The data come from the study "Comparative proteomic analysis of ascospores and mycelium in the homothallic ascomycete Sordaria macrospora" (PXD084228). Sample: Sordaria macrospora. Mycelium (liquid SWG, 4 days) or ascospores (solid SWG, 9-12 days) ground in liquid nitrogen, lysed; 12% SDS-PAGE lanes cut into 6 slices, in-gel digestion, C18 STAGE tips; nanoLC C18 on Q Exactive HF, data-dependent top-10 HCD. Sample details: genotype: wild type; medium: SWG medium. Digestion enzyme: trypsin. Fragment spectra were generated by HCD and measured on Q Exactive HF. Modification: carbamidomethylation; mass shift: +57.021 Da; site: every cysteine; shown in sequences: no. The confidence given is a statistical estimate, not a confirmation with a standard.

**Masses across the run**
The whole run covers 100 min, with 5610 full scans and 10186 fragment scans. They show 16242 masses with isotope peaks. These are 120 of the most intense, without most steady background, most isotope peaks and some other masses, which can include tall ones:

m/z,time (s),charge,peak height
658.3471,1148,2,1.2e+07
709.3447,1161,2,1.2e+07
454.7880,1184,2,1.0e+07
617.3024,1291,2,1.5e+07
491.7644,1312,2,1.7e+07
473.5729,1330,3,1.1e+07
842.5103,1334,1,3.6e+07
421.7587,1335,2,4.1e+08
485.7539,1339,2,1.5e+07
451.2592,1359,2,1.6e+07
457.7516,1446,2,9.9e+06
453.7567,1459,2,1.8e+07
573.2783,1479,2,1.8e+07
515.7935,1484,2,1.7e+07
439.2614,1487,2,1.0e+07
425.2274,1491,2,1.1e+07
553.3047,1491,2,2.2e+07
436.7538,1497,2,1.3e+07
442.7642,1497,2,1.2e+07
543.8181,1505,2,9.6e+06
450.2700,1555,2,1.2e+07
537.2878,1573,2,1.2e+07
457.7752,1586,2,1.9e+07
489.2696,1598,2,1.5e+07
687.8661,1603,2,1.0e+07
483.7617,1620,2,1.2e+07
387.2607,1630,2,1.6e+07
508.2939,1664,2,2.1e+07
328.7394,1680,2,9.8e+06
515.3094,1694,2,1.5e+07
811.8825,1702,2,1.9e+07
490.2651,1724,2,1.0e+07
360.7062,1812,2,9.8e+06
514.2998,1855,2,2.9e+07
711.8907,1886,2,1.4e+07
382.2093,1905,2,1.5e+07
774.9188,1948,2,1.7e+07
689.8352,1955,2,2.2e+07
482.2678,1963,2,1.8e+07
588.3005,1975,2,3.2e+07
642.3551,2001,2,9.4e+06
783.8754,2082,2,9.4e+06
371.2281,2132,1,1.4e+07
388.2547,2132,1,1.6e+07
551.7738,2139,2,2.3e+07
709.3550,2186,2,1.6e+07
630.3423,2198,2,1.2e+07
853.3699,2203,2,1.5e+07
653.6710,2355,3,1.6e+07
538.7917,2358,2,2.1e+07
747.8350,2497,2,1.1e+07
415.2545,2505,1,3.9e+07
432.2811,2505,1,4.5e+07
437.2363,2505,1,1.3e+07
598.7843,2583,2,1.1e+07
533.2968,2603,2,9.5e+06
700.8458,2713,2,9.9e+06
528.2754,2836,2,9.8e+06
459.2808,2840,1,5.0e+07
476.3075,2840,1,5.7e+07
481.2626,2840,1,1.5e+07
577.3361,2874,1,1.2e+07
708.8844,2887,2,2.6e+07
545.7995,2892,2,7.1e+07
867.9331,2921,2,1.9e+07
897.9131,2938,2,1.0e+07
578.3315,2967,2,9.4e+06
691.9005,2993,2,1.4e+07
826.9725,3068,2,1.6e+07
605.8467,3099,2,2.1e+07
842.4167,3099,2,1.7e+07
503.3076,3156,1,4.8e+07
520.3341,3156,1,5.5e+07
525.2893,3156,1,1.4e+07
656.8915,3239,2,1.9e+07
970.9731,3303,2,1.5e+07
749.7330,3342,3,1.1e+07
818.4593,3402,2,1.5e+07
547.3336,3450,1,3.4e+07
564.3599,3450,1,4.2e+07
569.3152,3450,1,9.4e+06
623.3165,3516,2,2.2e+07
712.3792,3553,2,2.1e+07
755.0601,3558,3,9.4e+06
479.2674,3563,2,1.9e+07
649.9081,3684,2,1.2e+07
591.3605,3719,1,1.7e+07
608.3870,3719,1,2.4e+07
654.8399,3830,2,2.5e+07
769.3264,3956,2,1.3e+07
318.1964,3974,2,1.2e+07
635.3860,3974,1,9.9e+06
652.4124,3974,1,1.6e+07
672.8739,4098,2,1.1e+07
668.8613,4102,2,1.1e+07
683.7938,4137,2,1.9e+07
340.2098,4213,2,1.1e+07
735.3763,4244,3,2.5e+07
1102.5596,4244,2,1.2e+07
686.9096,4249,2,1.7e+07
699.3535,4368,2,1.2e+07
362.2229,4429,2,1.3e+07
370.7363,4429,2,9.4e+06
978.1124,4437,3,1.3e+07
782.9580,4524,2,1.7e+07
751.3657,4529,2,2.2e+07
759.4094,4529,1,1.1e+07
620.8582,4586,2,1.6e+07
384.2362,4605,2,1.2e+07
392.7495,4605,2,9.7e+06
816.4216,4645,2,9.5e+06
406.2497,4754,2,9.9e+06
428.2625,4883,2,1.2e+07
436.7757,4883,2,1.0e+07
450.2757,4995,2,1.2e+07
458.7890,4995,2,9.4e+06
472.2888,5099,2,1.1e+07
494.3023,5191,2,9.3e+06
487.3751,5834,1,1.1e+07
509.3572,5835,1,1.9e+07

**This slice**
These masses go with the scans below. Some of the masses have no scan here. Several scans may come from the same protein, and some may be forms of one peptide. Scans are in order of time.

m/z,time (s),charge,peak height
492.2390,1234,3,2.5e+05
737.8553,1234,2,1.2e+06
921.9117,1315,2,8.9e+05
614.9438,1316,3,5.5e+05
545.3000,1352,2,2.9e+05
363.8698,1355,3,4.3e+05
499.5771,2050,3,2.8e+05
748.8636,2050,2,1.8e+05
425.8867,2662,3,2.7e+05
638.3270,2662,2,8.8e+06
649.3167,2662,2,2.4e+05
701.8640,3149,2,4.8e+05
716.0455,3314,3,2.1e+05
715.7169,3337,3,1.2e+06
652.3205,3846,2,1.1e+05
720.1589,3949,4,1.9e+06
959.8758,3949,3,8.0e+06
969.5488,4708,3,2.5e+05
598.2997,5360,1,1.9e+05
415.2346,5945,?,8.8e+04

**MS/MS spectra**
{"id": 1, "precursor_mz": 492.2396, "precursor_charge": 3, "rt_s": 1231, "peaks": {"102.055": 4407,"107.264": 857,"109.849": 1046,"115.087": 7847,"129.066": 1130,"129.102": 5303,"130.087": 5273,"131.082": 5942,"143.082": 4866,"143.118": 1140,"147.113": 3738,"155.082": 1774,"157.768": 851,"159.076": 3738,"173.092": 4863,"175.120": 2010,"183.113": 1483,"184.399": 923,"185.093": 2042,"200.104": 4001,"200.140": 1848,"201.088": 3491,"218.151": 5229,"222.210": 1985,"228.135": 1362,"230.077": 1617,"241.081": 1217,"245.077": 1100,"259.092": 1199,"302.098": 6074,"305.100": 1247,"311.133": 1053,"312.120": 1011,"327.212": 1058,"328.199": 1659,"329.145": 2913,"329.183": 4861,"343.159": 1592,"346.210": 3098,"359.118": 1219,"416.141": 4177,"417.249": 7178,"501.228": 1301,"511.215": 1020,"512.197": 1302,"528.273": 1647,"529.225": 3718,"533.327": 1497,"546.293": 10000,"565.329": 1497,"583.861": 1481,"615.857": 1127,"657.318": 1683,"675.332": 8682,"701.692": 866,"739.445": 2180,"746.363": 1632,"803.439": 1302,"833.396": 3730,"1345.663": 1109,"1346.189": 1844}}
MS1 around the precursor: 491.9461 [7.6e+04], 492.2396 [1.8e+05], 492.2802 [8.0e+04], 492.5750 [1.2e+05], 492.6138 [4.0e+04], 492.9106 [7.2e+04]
Proposed peptide: INDEGLSAEEAQAK
Conf.: 99%
Runners-up: none
Identified fragments:
m/z 102.055: imm(E)
m/z 129.102: y_1-18
m/z 130.087: y_1-17
m/z 131.082: internal-SA-28
m/z 147.113: y_1
m/z 159.076: internal-SA
m/z 173.092: internal-AE-28
m/z 200.104: internal-AQ
m/z 200.140: a_2
m/z 201.088: internal-AE
m/z 218.151: y_2
m/z 228.135: b_2
m/z 230.077: internal-ND
m/z 241.081: internal-EE-18
m/z 245.077: internal-DE
m/z 259.092: internal-EE
m/z 302.098: internal-DEG
m/z 311.133: internal-EAQ-18
m/z 328.199: y_3-18
m/z 329.145: internal-EAQ
m/z 329.183: y_3-17
m/z 343.159: b_3
m/z 346.210: y_3
m/z 359.118: internal-NDE
m/z 416.141: internal-NDEG
m/z 417.249: y_4
m/z 501.228: a_5
m/z 511.215: b_5-18
m/z 512.197: b_5-17
m/z 528.273: y_5-18
m/z 529.225: b_5
m/z 546.293: y_5
m/z 657.318: y_6-18
m/z 675.332: y_6
m/z 746.363: y_7
m/z 833.396: y_8

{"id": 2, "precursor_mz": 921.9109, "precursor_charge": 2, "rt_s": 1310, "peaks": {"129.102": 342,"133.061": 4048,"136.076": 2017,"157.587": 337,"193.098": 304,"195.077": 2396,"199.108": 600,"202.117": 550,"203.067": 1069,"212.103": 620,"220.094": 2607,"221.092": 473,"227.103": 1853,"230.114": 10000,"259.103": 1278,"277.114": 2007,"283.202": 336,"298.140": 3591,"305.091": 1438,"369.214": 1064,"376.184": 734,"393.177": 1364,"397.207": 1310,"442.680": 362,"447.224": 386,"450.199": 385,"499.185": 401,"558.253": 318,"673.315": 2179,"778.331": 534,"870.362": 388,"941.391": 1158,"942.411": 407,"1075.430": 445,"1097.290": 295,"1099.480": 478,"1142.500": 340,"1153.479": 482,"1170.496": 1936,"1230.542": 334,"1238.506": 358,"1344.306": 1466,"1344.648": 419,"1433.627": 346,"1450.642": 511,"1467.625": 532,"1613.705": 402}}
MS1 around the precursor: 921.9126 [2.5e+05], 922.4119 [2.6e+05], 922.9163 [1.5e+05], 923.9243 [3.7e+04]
Proposed peptide: TQYGYDENKAPEAVGSN
Conf.: 99%
Runners-up: none
Identified fragments:
m/z 133.061: y_1
m/z 136.076: imm(Y)
m/z 193.098: internal-YG-28
m/z 199.108: internal-PE-28
m/z 202.117: a_2
m/z 203.067: y_2-17
m/z 212.103: b_2-18
m/z 220.094: y_2
m/z 221.092: internal-YG
m/z 227.103: internal-PE
m/z 230.114: b_2
m/z 259.103: y_3-18
m/z 277.114: y_3
m/z 298.140: internal-APE
m/z 376.184: y_4
m/z 393.177: b_3
m/z 397.207: internal-PEAV
m/z 447.224: y_5
m/z 450.199: b_4
m/z 499.185: internal-YGYD
m/z 558.253: y_6-18
m/z 673.315: y_7
m/z 1099.480: b_9
m/z 1153.479: b_10-17
m/z 1170.496: b_10
m/z 1230.542: y_12
m/z 1433.627: y_14-17
m/z 1450.642: y_14
m/z 1467.625: b_13
m/z 1613.705: y_15

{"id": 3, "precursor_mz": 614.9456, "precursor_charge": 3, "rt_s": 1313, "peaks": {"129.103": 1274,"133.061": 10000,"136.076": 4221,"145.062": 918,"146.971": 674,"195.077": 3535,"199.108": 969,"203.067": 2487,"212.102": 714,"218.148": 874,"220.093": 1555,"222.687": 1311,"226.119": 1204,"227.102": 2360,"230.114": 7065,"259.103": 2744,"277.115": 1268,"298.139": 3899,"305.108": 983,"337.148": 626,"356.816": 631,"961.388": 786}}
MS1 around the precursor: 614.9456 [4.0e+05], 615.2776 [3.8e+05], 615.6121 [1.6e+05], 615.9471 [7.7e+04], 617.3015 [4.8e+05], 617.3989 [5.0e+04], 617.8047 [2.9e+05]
The same neutral mass as scan 2, at another charge and at about the same time. Shared peaks include scan 2's b_2, y_1, y_2 and y_3.
Proposed peptide: TQYGYDENKAPEAVGSN
Conf.: 90%
Runners-up: none
Identified fragments:
m/z 133.061: y_1
m/z 136.076: imm(Y)
m/z 145.062: internal-GS
m/z 199.108: internal-PE-28
m/z 203.067: y_2-17
m/z 212.102: b_2-18
m/z 220.093: y_2
m/z 227.102: internal-PE
m/z 230.114: b_2
m/z 259.103: y_3-18
m/z 277.115: y_3
m/z 298.139: internal-APE

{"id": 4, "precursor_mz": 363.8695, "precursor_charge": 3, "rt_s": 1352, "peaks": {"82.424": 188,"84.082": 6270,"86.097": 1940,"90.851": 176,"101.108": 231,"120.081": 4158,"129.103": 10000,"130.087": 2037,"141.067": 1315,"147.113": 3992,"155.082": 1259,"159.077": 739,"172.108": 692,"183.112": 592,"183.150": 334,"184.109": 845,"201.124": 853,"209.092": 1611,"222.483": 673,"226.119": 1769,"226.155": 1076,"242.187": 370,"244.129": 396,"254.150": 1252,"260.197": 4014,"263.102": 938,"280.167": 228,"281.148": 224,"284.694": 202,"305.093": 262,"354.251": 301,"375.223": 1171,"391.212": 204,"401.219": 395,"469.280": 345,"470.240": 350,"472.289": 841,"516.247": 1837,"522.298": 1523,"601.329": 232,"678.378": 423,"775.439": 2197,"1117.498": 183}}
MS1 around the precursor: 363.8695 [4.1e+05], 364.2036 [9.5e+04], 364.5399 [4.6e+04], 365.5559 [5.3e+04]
Proposed peptide: ADKPGVFDLK
Conf.: 99%
Runners-up: none
Identified fragments:
m/z 84.082: imm(K-17)
m/z 86.097: imm(L/I)
m/z 101.108: imm(K)
m/z 120.081: imm(F)
m/z 129.103: y_1-18
m/z 130.087: y_1-17
m/z 147.113: y_1
m/z 155.082: internal-PG
m/z 159.077: a_2
m/z 226.119: b_5-18(2+)
m/z 226.155: internal-KP
m/z 242.187: y_2-18
m/z 244.129: internal-DK
m/z 254.150: internal-PGV
m/z 260.197: y_2
m/z 263.102: internal-FD
m/z 375.223: y_3
m/z 401.219: internal-PGVF
m/z 516.247: internal-PGVFD
m/z 522.298: y_4
m/z 678.378: y_6
m/z 775.439: y_7

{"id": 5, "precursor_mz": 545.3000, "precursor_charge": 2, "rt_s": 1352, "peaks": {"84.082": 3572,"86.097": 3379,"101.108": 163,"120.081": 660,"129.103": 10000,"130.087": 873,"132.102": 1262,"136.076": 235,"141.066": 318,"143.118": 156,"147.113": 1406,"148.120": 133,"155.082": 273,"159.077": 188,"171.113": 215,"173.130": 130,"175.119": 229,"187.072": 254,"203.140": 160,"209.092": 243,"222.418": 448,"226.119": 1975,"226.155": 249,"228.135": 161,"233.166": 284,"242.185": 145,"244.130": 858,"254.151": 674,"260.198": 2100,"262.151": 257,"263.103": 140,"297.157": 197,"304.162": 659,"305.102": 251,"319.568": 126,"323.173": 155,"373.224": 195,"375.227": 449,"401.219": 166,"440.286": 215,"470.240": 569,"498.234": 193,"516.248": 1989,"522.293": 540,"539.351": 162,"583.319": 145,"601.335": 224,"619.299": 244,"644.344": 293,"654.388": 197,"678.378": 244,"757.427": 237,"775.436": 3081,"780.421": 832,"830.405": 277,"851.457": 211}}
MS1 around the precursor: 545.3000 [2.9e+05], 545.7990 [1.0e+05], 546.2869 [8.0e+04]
Same neutral mass as scan 4, at another charge and at about the same time. The peaks in common include scan 4's y_1, y_2, y_3, y_4, y_6 and y_7.
Proposed peptide: ADKPGVFDLK
Conf.: 99%
Runners-up: none
Identified fragments:
m/z 84.082: imm(K-17)
m/z 86.097: imm(L/I)
m/z 101.108: imm(K)
m/z 120.081: imm(F)
m/z 129.103: y_1-18
m/z 130.087: y_1-17
m/z 147.113: y_1
m/z 159.077: a_2
m/z 187.072: b_2
m/z 226.119: b_5-18(2+)
m/z 242.185: y_2-18
m/z 254.151: internal-PGV
m/z 260.198: y_2
m/z 297.157: b_3-18
m/z 375.227: y_3
m/z 401.219: internal-PGVF
m/z 516.248: internal-PGVFD
m/z 522.293: y_4
m/z 678.378: y_6
m/z 757.427: y_7-18
m/z 775.436: y_7
m/z 830.405: b_8

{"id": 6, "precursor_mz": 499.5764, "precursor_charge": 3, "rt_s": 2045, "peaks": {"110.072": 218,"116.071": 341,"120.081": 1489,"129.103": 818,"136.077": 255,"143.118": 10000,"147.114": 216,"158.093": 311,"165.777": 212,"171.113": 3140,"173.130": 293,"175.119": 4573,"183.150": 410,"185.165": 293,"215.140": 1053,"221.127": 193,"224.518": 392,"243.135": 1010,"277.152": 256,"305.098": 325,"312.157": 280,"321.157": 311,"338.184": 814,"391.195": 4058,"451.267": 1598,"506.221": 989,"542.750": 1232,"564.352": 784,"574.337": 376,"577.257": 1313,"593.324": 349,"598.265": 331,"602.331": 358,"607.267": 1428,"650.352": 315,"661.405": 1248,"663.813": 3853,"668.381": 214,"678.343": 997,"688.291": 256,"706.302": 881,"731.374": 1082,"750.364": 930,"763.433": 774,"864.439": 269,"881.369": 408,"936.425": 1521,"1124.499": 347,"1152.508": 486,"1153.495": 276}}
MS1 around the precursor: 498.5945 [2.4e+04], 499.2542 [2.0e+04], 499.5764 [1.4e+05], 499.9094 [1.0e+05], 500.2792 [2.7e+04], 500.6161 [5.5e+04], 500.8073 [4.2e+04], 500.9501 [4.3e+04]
Proposed peptide: AVLESVGIEADSER plus a sodium ion in place of a proton (+21.982 Da), site not determined
Conf.: 90%
Runners-up: none
Identified fragments:
m/z 143.118: a_2
m/z 158.093: y_1-17
m/z 171.113: b_2
m/z 175.119: y_1
m/z 215.140: internal-IE-28
m/z 243.135: internal-IE
m/z 391.195: y_3
m/z 506.221: y_4
m/z 577.257: y_5
m/z 598.265: y_11-18(2+)
m/z 607.267: y_11(2+)
m/z 650.352: a_7
m/z 663.813: y_12(2+)
m/z 678.343: b_7
m/z 688.291: y_6-18
m/z 706.302: y_6

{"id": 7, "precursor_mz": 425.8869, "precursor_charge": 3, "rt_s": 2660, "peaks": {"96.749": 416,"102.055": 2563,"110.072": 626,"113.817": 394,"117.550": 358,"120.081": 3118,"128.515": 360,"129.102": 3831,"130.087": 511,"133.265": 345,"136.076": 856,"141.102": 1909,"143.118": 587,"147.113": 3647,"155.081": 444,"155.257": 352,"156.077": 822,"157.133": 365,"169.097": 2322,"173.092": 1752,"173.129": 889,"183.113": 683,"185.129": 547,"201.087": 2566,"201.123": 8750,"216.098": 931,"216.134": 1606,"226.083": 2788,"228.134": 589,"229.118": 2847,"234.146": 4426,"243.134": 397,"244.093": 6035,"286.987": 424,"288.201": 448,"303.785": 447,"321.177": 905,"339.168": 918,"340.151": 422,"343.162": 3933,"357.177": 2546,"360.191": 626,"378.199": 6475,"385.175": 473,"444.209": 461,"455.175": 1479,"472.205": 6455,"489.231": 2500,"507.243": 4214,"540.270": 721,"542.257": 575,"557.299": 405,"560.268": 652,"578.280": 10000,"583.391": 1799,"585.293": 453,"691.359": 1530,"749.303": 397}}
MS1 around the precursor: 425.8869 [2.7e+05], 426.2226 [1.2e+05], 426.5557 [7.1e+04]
Proposed peptide: DLNELIAEGSSK
Conf.: 99%
Runners-up: none
Identified fragments:
m/z 102.055: imm(E)
m/z 129.102: y_1-18
m/z 130.087: y_1-17
m/z 147.113: y_1
m/z 157.133: internal-IA-28
m/z 173.092: internal-AE-28
m/z 185.129: internal-IA
m/z 201.087: internal-AE
m/z 201.123: a_2
m/z 216.098: internal-NE-28
m/z 216.134: y_2-18
m/z 226.083: internal-NE-18
m/z 228.134: internal-LN
m/z 229.118: b_2
m/z 234.146: y_2
m/z 243.134: internal-EL
m/z 244.093: internal-NE
m/z 321.177: y_3
m/z 339.168: internal-LNE-18
m/z 343.162: b_3
m/z 357.177: internal-LNE
m/z 360.191: y_4-18
m/z 378.199: y_4
m/z 444.209: a_4
m/z 455.175: b_4-17
m/z 472.205: b_4
m/z 489.231: y_5-18
m/z 507.243: y_5
m/z 557.299: a_5
m/z 560.268: y_6-18
m/z 578.280: y_6
m/z 585.293: b_5
m/z 691.359: y_7

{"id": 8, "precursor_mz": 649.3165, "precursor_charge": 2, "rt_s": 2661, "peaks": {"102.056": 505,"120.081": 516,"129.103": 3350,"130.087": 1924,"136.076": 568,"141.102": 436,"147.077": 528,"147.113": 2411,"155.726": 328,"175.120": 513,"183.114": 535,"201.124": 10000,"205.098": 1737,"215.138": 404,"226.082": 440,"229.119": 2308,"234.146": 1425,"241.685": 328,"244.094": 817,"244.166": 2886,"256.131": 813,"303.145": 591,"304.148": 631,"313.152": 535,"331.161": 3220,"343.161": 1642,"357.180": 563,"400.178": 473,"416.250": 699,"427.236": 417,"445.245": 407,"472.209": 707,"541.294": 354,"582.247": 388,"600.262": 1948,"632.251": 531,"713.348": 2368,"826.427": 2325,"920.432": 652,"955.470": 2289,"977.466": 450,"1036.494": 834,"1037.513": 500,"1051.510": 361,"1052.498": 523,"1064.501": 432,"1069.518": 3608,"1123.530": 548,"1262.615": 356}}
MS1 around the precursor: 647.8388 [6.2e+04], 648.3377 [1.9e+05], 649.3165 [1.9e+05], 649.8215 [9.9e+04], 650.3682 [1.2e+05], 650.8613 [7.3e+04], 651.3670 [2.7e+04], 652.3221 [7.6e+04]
Compared with scan 7, the neutral mass is about 21.98 Da heavier. Recurring here: that scan's b_2, b_3, b_4, y_1 and y_2. Shifted by that mass: scan 7's y_6 to 600.262, y_7 to 713.348.
Proposed peptide: DLNELIAEGSSK plus a sodium ion in place of a proton (+21.982 Da), site not determined
Conf.: 90%
Runners-up: none
Identified fragments:
m/z 102.056: imm(E)
m/z 129.103: y_1-18
m/z 130.087: y_1-17
m/z 147.113: y_1
m/z 201.124: a_2
m/z 226.082: internal-NE-18
m/z 229.119: b_2
m/z 234.146: y_2
m/z 244.094: internal-NE
m/z 304.148: y_3-17
m/z 343.161: b_3
m/z 357.180: y_7(2+)
m/z 472.209: b_4
m/z 582.247: y_6-18
m/z 600.262: y_6
m/z 713.348: y_7
m/z 826.427: y_8
m/z 920.432: b_8
m/z 955.470: y_9
m/z 977.466: b_9
m/z 1036.494: a_10
m/z 1051.510: y_10-18
m/z 1052.498: y_10-17
m/z 1064.501: b_10
m/z 1069.518: y_10

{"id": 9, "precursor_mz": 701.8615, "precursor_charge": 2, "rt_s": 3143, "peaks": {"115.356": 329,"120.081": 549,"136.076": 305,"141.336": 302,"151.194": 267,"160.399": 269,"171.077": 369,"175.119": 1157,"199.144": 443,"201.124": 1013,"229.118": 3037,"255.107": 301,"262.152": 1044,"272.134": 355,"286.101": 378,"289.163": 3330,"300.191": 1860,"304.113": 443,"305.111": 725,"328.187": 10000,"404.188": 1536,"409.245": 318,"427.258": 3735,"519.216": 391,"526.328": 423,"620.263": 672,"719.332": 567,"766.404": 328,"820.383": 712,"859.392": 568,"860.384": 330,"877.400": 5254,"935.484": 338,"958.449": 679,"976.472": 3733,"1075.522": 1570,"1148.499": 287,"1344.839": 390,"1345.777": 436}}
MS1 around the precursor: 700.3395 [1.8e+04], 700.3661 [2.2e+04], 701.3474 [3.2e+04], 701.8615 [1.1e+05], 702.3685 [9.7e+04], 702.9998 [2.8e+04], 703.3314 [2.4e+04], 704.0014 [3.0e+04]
Proposed peptide: (+27.99)-TVVVVGTVTDDNR
Conf.: 85%
Runners-up: none
Identified fragments:
m/z 175.119: y_1
m/z 199.144: internal-VV
m/z 201.124: a_2
m/z 229.118: b_2
m/z 272.134: y_2-17
m/z 289.163: y_2
m/z 300.191: a_3
m/z 328.187: b_3
m/z 404.188: y_3
m/z 409.245: b_4-18
m/z 427.258: b_4
m/z 519.216: y_4
m/z 526.328: b_5
m/z 620.263: y_5
m/z 719.332: y_6
m/z 820.383: y_7
m/z 859.392: y_8-18
m/z 860.384: y_8-17
m/z 877.400: y_8
m/z 958.449: y_9-18
m/z 976.472: y_9

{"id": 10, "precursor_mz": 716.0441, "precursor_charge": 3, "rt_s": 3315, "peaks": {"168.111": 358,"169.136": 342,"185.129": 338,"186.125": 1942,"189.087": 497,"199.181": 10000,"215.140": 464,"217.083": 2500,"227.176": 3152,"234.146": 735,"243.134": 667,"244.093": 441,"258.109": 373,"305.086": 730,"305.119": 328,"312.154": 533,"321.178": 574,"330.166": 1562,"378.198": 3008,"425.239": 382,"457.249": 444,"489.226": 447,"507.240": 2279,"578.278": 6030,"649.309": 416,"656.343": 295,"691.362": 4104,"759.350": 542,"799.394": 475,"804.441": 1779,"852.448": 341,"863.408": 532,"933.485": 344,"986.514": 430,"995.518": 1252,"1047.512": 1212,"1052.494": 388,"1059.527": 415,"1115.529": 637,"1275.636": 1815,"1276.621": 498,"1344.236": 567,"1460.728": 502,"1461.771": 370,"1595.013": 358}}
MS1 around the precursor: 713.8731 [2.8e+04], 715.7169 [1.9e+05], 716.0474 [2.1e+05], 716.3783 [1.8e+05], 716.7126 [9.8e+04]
Proposed peptide: LISELEGKDLN(+0.98)ELIAEGSSK
Conf.: 35%
Runners-up: none
Identified fragments:
m/z 185.129: internal-IA
m/z 186.125: internal-GK
m/z 189.087: internal-SE-28
m/z 199.181: a_2
m/z 215.140: internal-EL-28
m/z 217.083: internal-SE
m/z 227.176: b_2
m/z 234.146: y_2
m/z 243.134: internal-EL
m/z 258.109: internal-AEG
m/z 312.154: internal-ISE-18
m/z 321.178: y_3
m/z 330.166: internal-ISE
m/z 378.198: y_4
m/z 425.239: b_4-18
m/z 489.226: y_5-18
m/z 507.240: y_5
m/z 578.278: y_6
m/z 691.362: y_7
m/z 804.441: y_8
m/z 852.448: y_16(2+)
m/z 933.485: y_9
m/z 1276.621: y_12

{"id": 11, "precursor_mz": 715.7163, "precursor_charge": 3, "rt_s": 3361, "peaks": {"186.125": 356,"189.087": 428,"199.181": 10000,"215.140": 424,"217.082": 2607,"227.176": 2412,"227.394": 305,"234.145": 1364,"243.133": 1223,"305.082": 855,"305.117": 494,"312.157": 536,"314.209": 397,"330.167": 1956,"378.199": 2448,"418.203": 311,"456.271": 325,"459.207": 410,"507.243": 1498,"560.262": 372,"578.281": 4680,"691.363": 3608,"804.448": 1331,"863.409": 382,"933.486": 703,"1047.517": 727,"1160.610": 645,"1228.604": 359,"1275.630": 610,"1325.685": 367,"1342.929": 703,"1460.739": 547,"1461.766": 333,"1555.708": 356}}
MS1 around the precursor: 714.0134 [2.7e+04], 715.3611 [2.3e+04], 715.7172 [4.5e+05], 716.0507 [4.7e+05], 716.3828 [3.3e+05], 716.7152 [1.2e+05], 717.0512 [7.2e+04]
Against scan 7, this peptide measures about 869.49 Da heavier. The peaks in common include scan 7's y_2, y_4, y_5, y_6 and y_7.
Proposed peptide: LISELEGKDLNELIAEGSSK
Conf.: 99%
Runners-up: none
Identified fragments:
m/z 186.125: internal-GK
m/z 189.087: internal-SE-28
m/z 199.181: a_2
m/z 215.140: internal-EL-28
m/z 217.082: internal-SE
m/z 227.176: b_2
m/z 234.145: y_2
m/z 243.133: internal-EL
m/z 312.157: internal-ISE-18
m/z 314.209: b_3
m/z 330.167: internal-ISE
m/z 378.199: y_4
m/z 459.207: internal-SELE
m/z 507.243: y_5
m/z 560.262: y_6-18
m/z 578.281: y_6
m/z 691.363: y_7
m/z 804.448: y_8
m/z 933.486: y_9
m/z 1160.610: y_11
m/z 1275.630: y_12

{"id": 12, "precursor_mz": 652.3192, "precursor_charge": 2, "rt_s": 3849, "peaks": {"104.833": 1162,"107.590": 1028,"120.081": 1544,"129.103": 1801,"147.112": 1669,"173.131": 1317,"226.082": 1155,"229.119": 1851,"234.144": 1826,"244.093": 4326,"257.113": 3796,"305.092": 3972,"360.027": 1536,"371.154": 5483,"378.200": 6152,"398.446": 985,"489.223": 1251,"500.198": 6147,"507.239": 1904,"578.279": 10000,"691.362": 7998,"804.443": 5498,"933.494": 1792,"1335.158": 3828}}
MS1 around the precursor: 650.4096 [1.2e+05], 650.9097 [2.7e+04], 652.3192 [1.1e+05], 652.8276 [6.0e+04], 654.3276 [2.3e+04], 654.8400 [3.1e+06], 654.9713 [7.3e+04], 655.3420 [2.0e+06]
Against scan 7, the neutral mass is about 27.98 Da heavier. Recurring here: that scan's y_1, y_2, y_4, y_5, y_6 and y_7. Moved by the same mass: scan 7's b_3 to 371.154, b_4 to 500.198.
Proposed peptide: (+27.99)-DLNELIAEGSSK
Conf.: 90%
Runners-up: none
Identified fragments:
m/z 129.103: y_1-18
m/z 147.112: y_1
m/z 226.082: internal-NE-18
m/z 229.119: a_2
m/z 234.144: y_2
m/z 244.093: internal-NE
m/z 257.113: b_2
m/z 371.154: b_3
m/z 378.200: y_4
m/z 489.223: y_5-18
m/z 500.198: b_4
m/z 507.239: y_5
m/z 578.279: y_6
m/z 691.362: y_7
m/z 804.443: y_8
m/z 933.494: y_9

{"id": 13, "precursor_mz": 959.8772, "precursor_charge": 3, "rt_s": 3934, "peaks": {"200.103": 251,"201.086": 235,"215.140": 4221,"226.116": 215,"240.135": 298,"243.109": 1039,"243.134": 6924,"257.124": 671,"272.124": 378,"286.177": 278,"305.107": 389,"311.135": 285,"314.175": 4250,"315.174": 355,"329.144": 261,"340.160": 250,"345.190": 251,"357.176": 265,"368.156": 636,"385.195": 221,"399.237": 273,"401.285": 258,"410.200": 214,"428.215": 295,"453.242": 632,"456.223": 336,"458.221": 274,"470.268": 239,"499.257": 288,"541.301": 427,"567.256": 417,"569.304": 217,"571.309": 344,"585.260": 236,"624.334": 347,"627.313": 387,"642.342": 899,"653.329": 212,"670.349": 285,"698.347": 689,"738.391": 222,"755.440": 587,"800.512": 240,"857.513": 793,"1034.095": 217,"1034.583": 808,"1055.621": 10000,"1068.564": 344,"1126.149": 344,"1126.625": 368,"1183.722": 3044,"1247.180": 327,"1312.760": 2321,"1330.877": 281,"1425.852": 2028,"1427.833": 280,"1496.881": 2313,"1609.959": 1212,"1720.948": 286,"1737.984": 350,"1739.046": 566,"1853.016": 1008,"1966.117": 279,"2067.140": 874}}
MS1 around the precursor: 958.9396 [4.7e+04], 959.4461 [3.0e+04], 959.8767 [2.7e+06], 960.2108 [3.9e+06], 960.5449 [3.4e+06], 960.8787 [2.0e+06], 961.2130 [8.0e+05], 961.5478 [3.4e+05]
Proposed peptide: IEAAGGQAITLDQLALEKPTGANTLLLR
Conf.: 99%
Runners-up: none
Identified fragments:
m/z 200.103: internal-QA
m/z 201.086: internal-EA
m/z 215.140: a_2
m/z 243.109: internal-GGQ
m/z 243.134: b_2
m/z 257.124: internal-GQA
m/z 272.124: internal-EAA
m/z 286.177: a_3
m/z 314.175: b_3
m/z 329.144: internal-EAAG
m/z 357.176: internal-LDQ
m/z 401.285: y_3
m/z 428.215: internal-DQLA
m/z 458.221: internal-TLDQ
m/z 499.257: b_6
m/z 627.313: b_7
m/z 670.349: a_8
m/z 698.347: b_8
m/z 800.512: y_7
m/z 857.513: y_8
m/z 1034.095: y_19(2+)
m/z 1055.621: y_10
m/z 1126.149: y_21(2+)
m/z 1183.722: y_11
m/z 1312.760: y_12
m/z 1425.852: y_13
m/z 1496.881: y_14
m/z 1609.959: y_15
m/z 1853.016: y_17
m/z 1966.117: y_18
m/z 2067.140: y_19

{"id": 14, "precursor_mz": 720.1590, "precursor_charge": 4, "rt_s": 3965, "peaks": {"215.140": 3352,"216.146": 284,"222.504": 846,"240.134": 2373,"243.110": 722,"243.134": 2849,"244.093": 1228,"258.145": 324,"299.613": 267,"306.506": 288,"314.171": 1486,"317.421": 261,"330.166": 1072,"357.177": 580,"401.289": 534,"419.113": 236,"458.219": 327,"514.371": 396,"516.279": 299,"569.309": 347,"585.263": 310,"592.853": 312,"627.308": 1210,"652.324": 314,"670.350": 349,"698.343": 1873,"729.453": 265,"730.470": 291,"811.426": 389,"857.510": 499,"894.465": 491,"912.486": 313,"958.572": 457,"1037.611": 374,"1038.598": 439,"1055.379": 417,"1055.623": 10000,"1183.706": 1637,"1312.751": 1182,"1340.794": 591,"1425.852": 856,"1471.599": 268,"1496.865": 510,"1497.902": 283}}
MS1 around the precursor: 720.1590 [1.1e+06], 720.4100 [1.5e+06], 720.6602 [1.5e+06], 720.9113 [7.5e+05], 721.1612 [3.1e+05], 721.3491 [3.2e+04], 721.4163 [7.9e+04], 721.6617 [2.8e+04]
The same neutral mass as scan 13, at another charge. Recurring here: scan 13's b_8, y_3, y_8, y_10, y_11, y_12, y_13 and y_14.
Proposed peptide: IEAAGGQAITLDQLALEKPTGANTLLLR
Conf.: 99%
Runners-up: none
Identified fragments:
m/z 215.140: a_2
m/z 240.134: internal-EK-18
m/z 243.110: internal-GGQ
m/z 243.134: b_2
m/z 244.093: internal-DQ
m/z 258.145: internal-EK
m/z 314.171: b_3
m/z 330.166: internal-TLD
m/z 357.177: internal-LDQ
m/z 401.289: y_3
m/z 514.371: y_4
m/z 627.308: b_7
m/z 670.350: a_8
m/z 698.343: b_8
m/z 729.453: y_6
m/z 811.426: b_9
m/z 857.510: y_8
m/z 894.465: b_10-18
m/z 912.486: b_10
m/z 958.572: y_9
m/z 1037.611: y_10-18
m/z 1038.598: y_10-17
m/z 1055.623: y_10
m/z 1183.706: y_11
m/z 1312.751: y_12
m/z 1425.852: y_13
m/z 1496.865: y_14

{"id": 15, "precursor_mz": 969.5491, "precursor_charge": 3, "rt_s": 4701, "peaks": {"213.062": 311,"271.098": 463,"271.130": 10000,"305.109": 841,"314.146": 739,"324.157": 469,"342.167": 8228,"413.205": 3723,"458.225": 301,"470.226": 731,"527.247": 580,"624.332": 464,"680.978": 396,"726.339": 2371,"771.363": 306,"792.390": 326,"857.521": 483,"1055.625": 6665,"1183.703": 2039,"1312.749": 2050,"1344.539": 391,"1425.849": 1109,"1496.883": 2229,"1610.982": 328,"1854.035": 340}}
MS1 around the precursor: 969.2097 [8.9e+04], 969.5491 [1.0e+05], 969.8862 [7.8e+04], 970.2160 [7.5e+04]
Proposed peptide: unassigned

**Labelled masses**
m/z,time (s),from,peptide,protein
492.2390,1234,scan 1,INDEGLSAEEAQAK,ACB domain-containing protein (A0A8S8ZKQ8)
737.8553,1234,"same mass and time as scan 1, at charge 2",INDEGLSAEEAQAK,ACB domain-containing protein (A0A8S8ZKQ8)
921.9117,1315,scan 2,TQYGYDENKAPEAVGSN,ACB domain-containing protein (A0A8S8ZKQ8)
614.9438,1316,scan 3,TQYGYDENKAPEAVGSN,ACB domain-containing protein (A0A8S8ZKQ8)
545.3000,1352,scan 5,ADKPGVFDLK,ACB domain-containing protein (A0A8S8ZKQ8)
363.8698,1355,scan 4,ADKPGVFDLK,ACB domain-containing protein (A0A8S8ZKQ8)
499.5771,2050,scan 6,"AVLESVGIEADSER plus a sodium ion in place of a proton (+21.982 Da), site not determined",60S acidic ribosomal protein P2 (A0A8S9A4E6)
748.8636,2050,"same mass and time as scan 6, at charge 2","AVLESVGIEADSER, carrying a sodium ion in place of a proton (+21.982 Da) at an undetermined site",60S acidic ribosomal protein P2 (A0A8S9A4E6)
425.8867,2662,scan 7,DLNELIAEGSSK,60S acidic ribosomal protein P2 (A0A8S9A4E6)
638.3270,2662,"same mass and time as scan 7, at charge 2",DLNELIAEGSSK,60S acidic ribosomal protein P2 (A0A8S9A4E6)
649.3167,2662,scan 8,"DLNELIAEGSSK plus a sodium ion in place of a proton (+21.982 Da), site not determined",60S acidic ribosomal protein P2 (A0A8S9A4E6)
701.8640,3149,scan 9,(+27.99)-TVVVVGTVTDDNR,Large ribosomal subunit protein uL15/eL18 domain-containing protein (A0A8S8ZWQ9)
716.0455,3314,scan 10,LISELEGKDLN(+0.98)ELIAEGSSK (only a guess),"60S acidic ribosomal protein P2 (A0A8S9A4E6), if the peptide is right"
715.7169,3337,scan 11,LISELEGKDLNELIAEGSSK,60S acidic ribosomal protein P2 (A0A8S9A4E6)
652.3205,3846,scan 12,(+27.99)-DLNELIAEGSSK,60S acidic ribosomal protein P2 (A0A8S9A4E6)
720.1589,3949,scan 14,IEAAGGQAITLDQLALEKPTGANTLLLR,Large ribosomal subunit protein uL15/eL18 domain-containing protein (A0A8S8ZWQ9)
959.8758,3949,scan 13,IEAAGGQAITLDQLALEKPTGANTLLLR,Large ribosomal subunit protein uL15/eL18 domain-containing protein (A0A8S8ZWQ9)
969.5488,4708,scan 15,no label,-
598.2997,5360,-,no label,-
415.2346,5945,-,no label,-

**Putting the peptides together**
- Scans 1, 2, 3, 4 and 5: 3 peptides of ACB domain-containing protein (SMACR_01001, A0A8S8ZKQ8). These scans cover residues 42-51, 62-75 and 85-101 of its 101 residues.
- Scans 6, 7, 8, 11 and 12: 3 peptides of 60S acidic ribosomal protein P2 (SMACR_00256, A0A8S9A4E6). These scans cover residues 25-38 and 42-61 of its 110 residues. Scan 10 may belong here too.
- Scans 9, 13 and 14: 2 peptides of Large ribosomal subunit protein uL15/eL18 domain-containing protein (SMACR_06165, A0A8S8ZWQ9). These scans cover residues 26-38 and 60-87 of its 132 residues.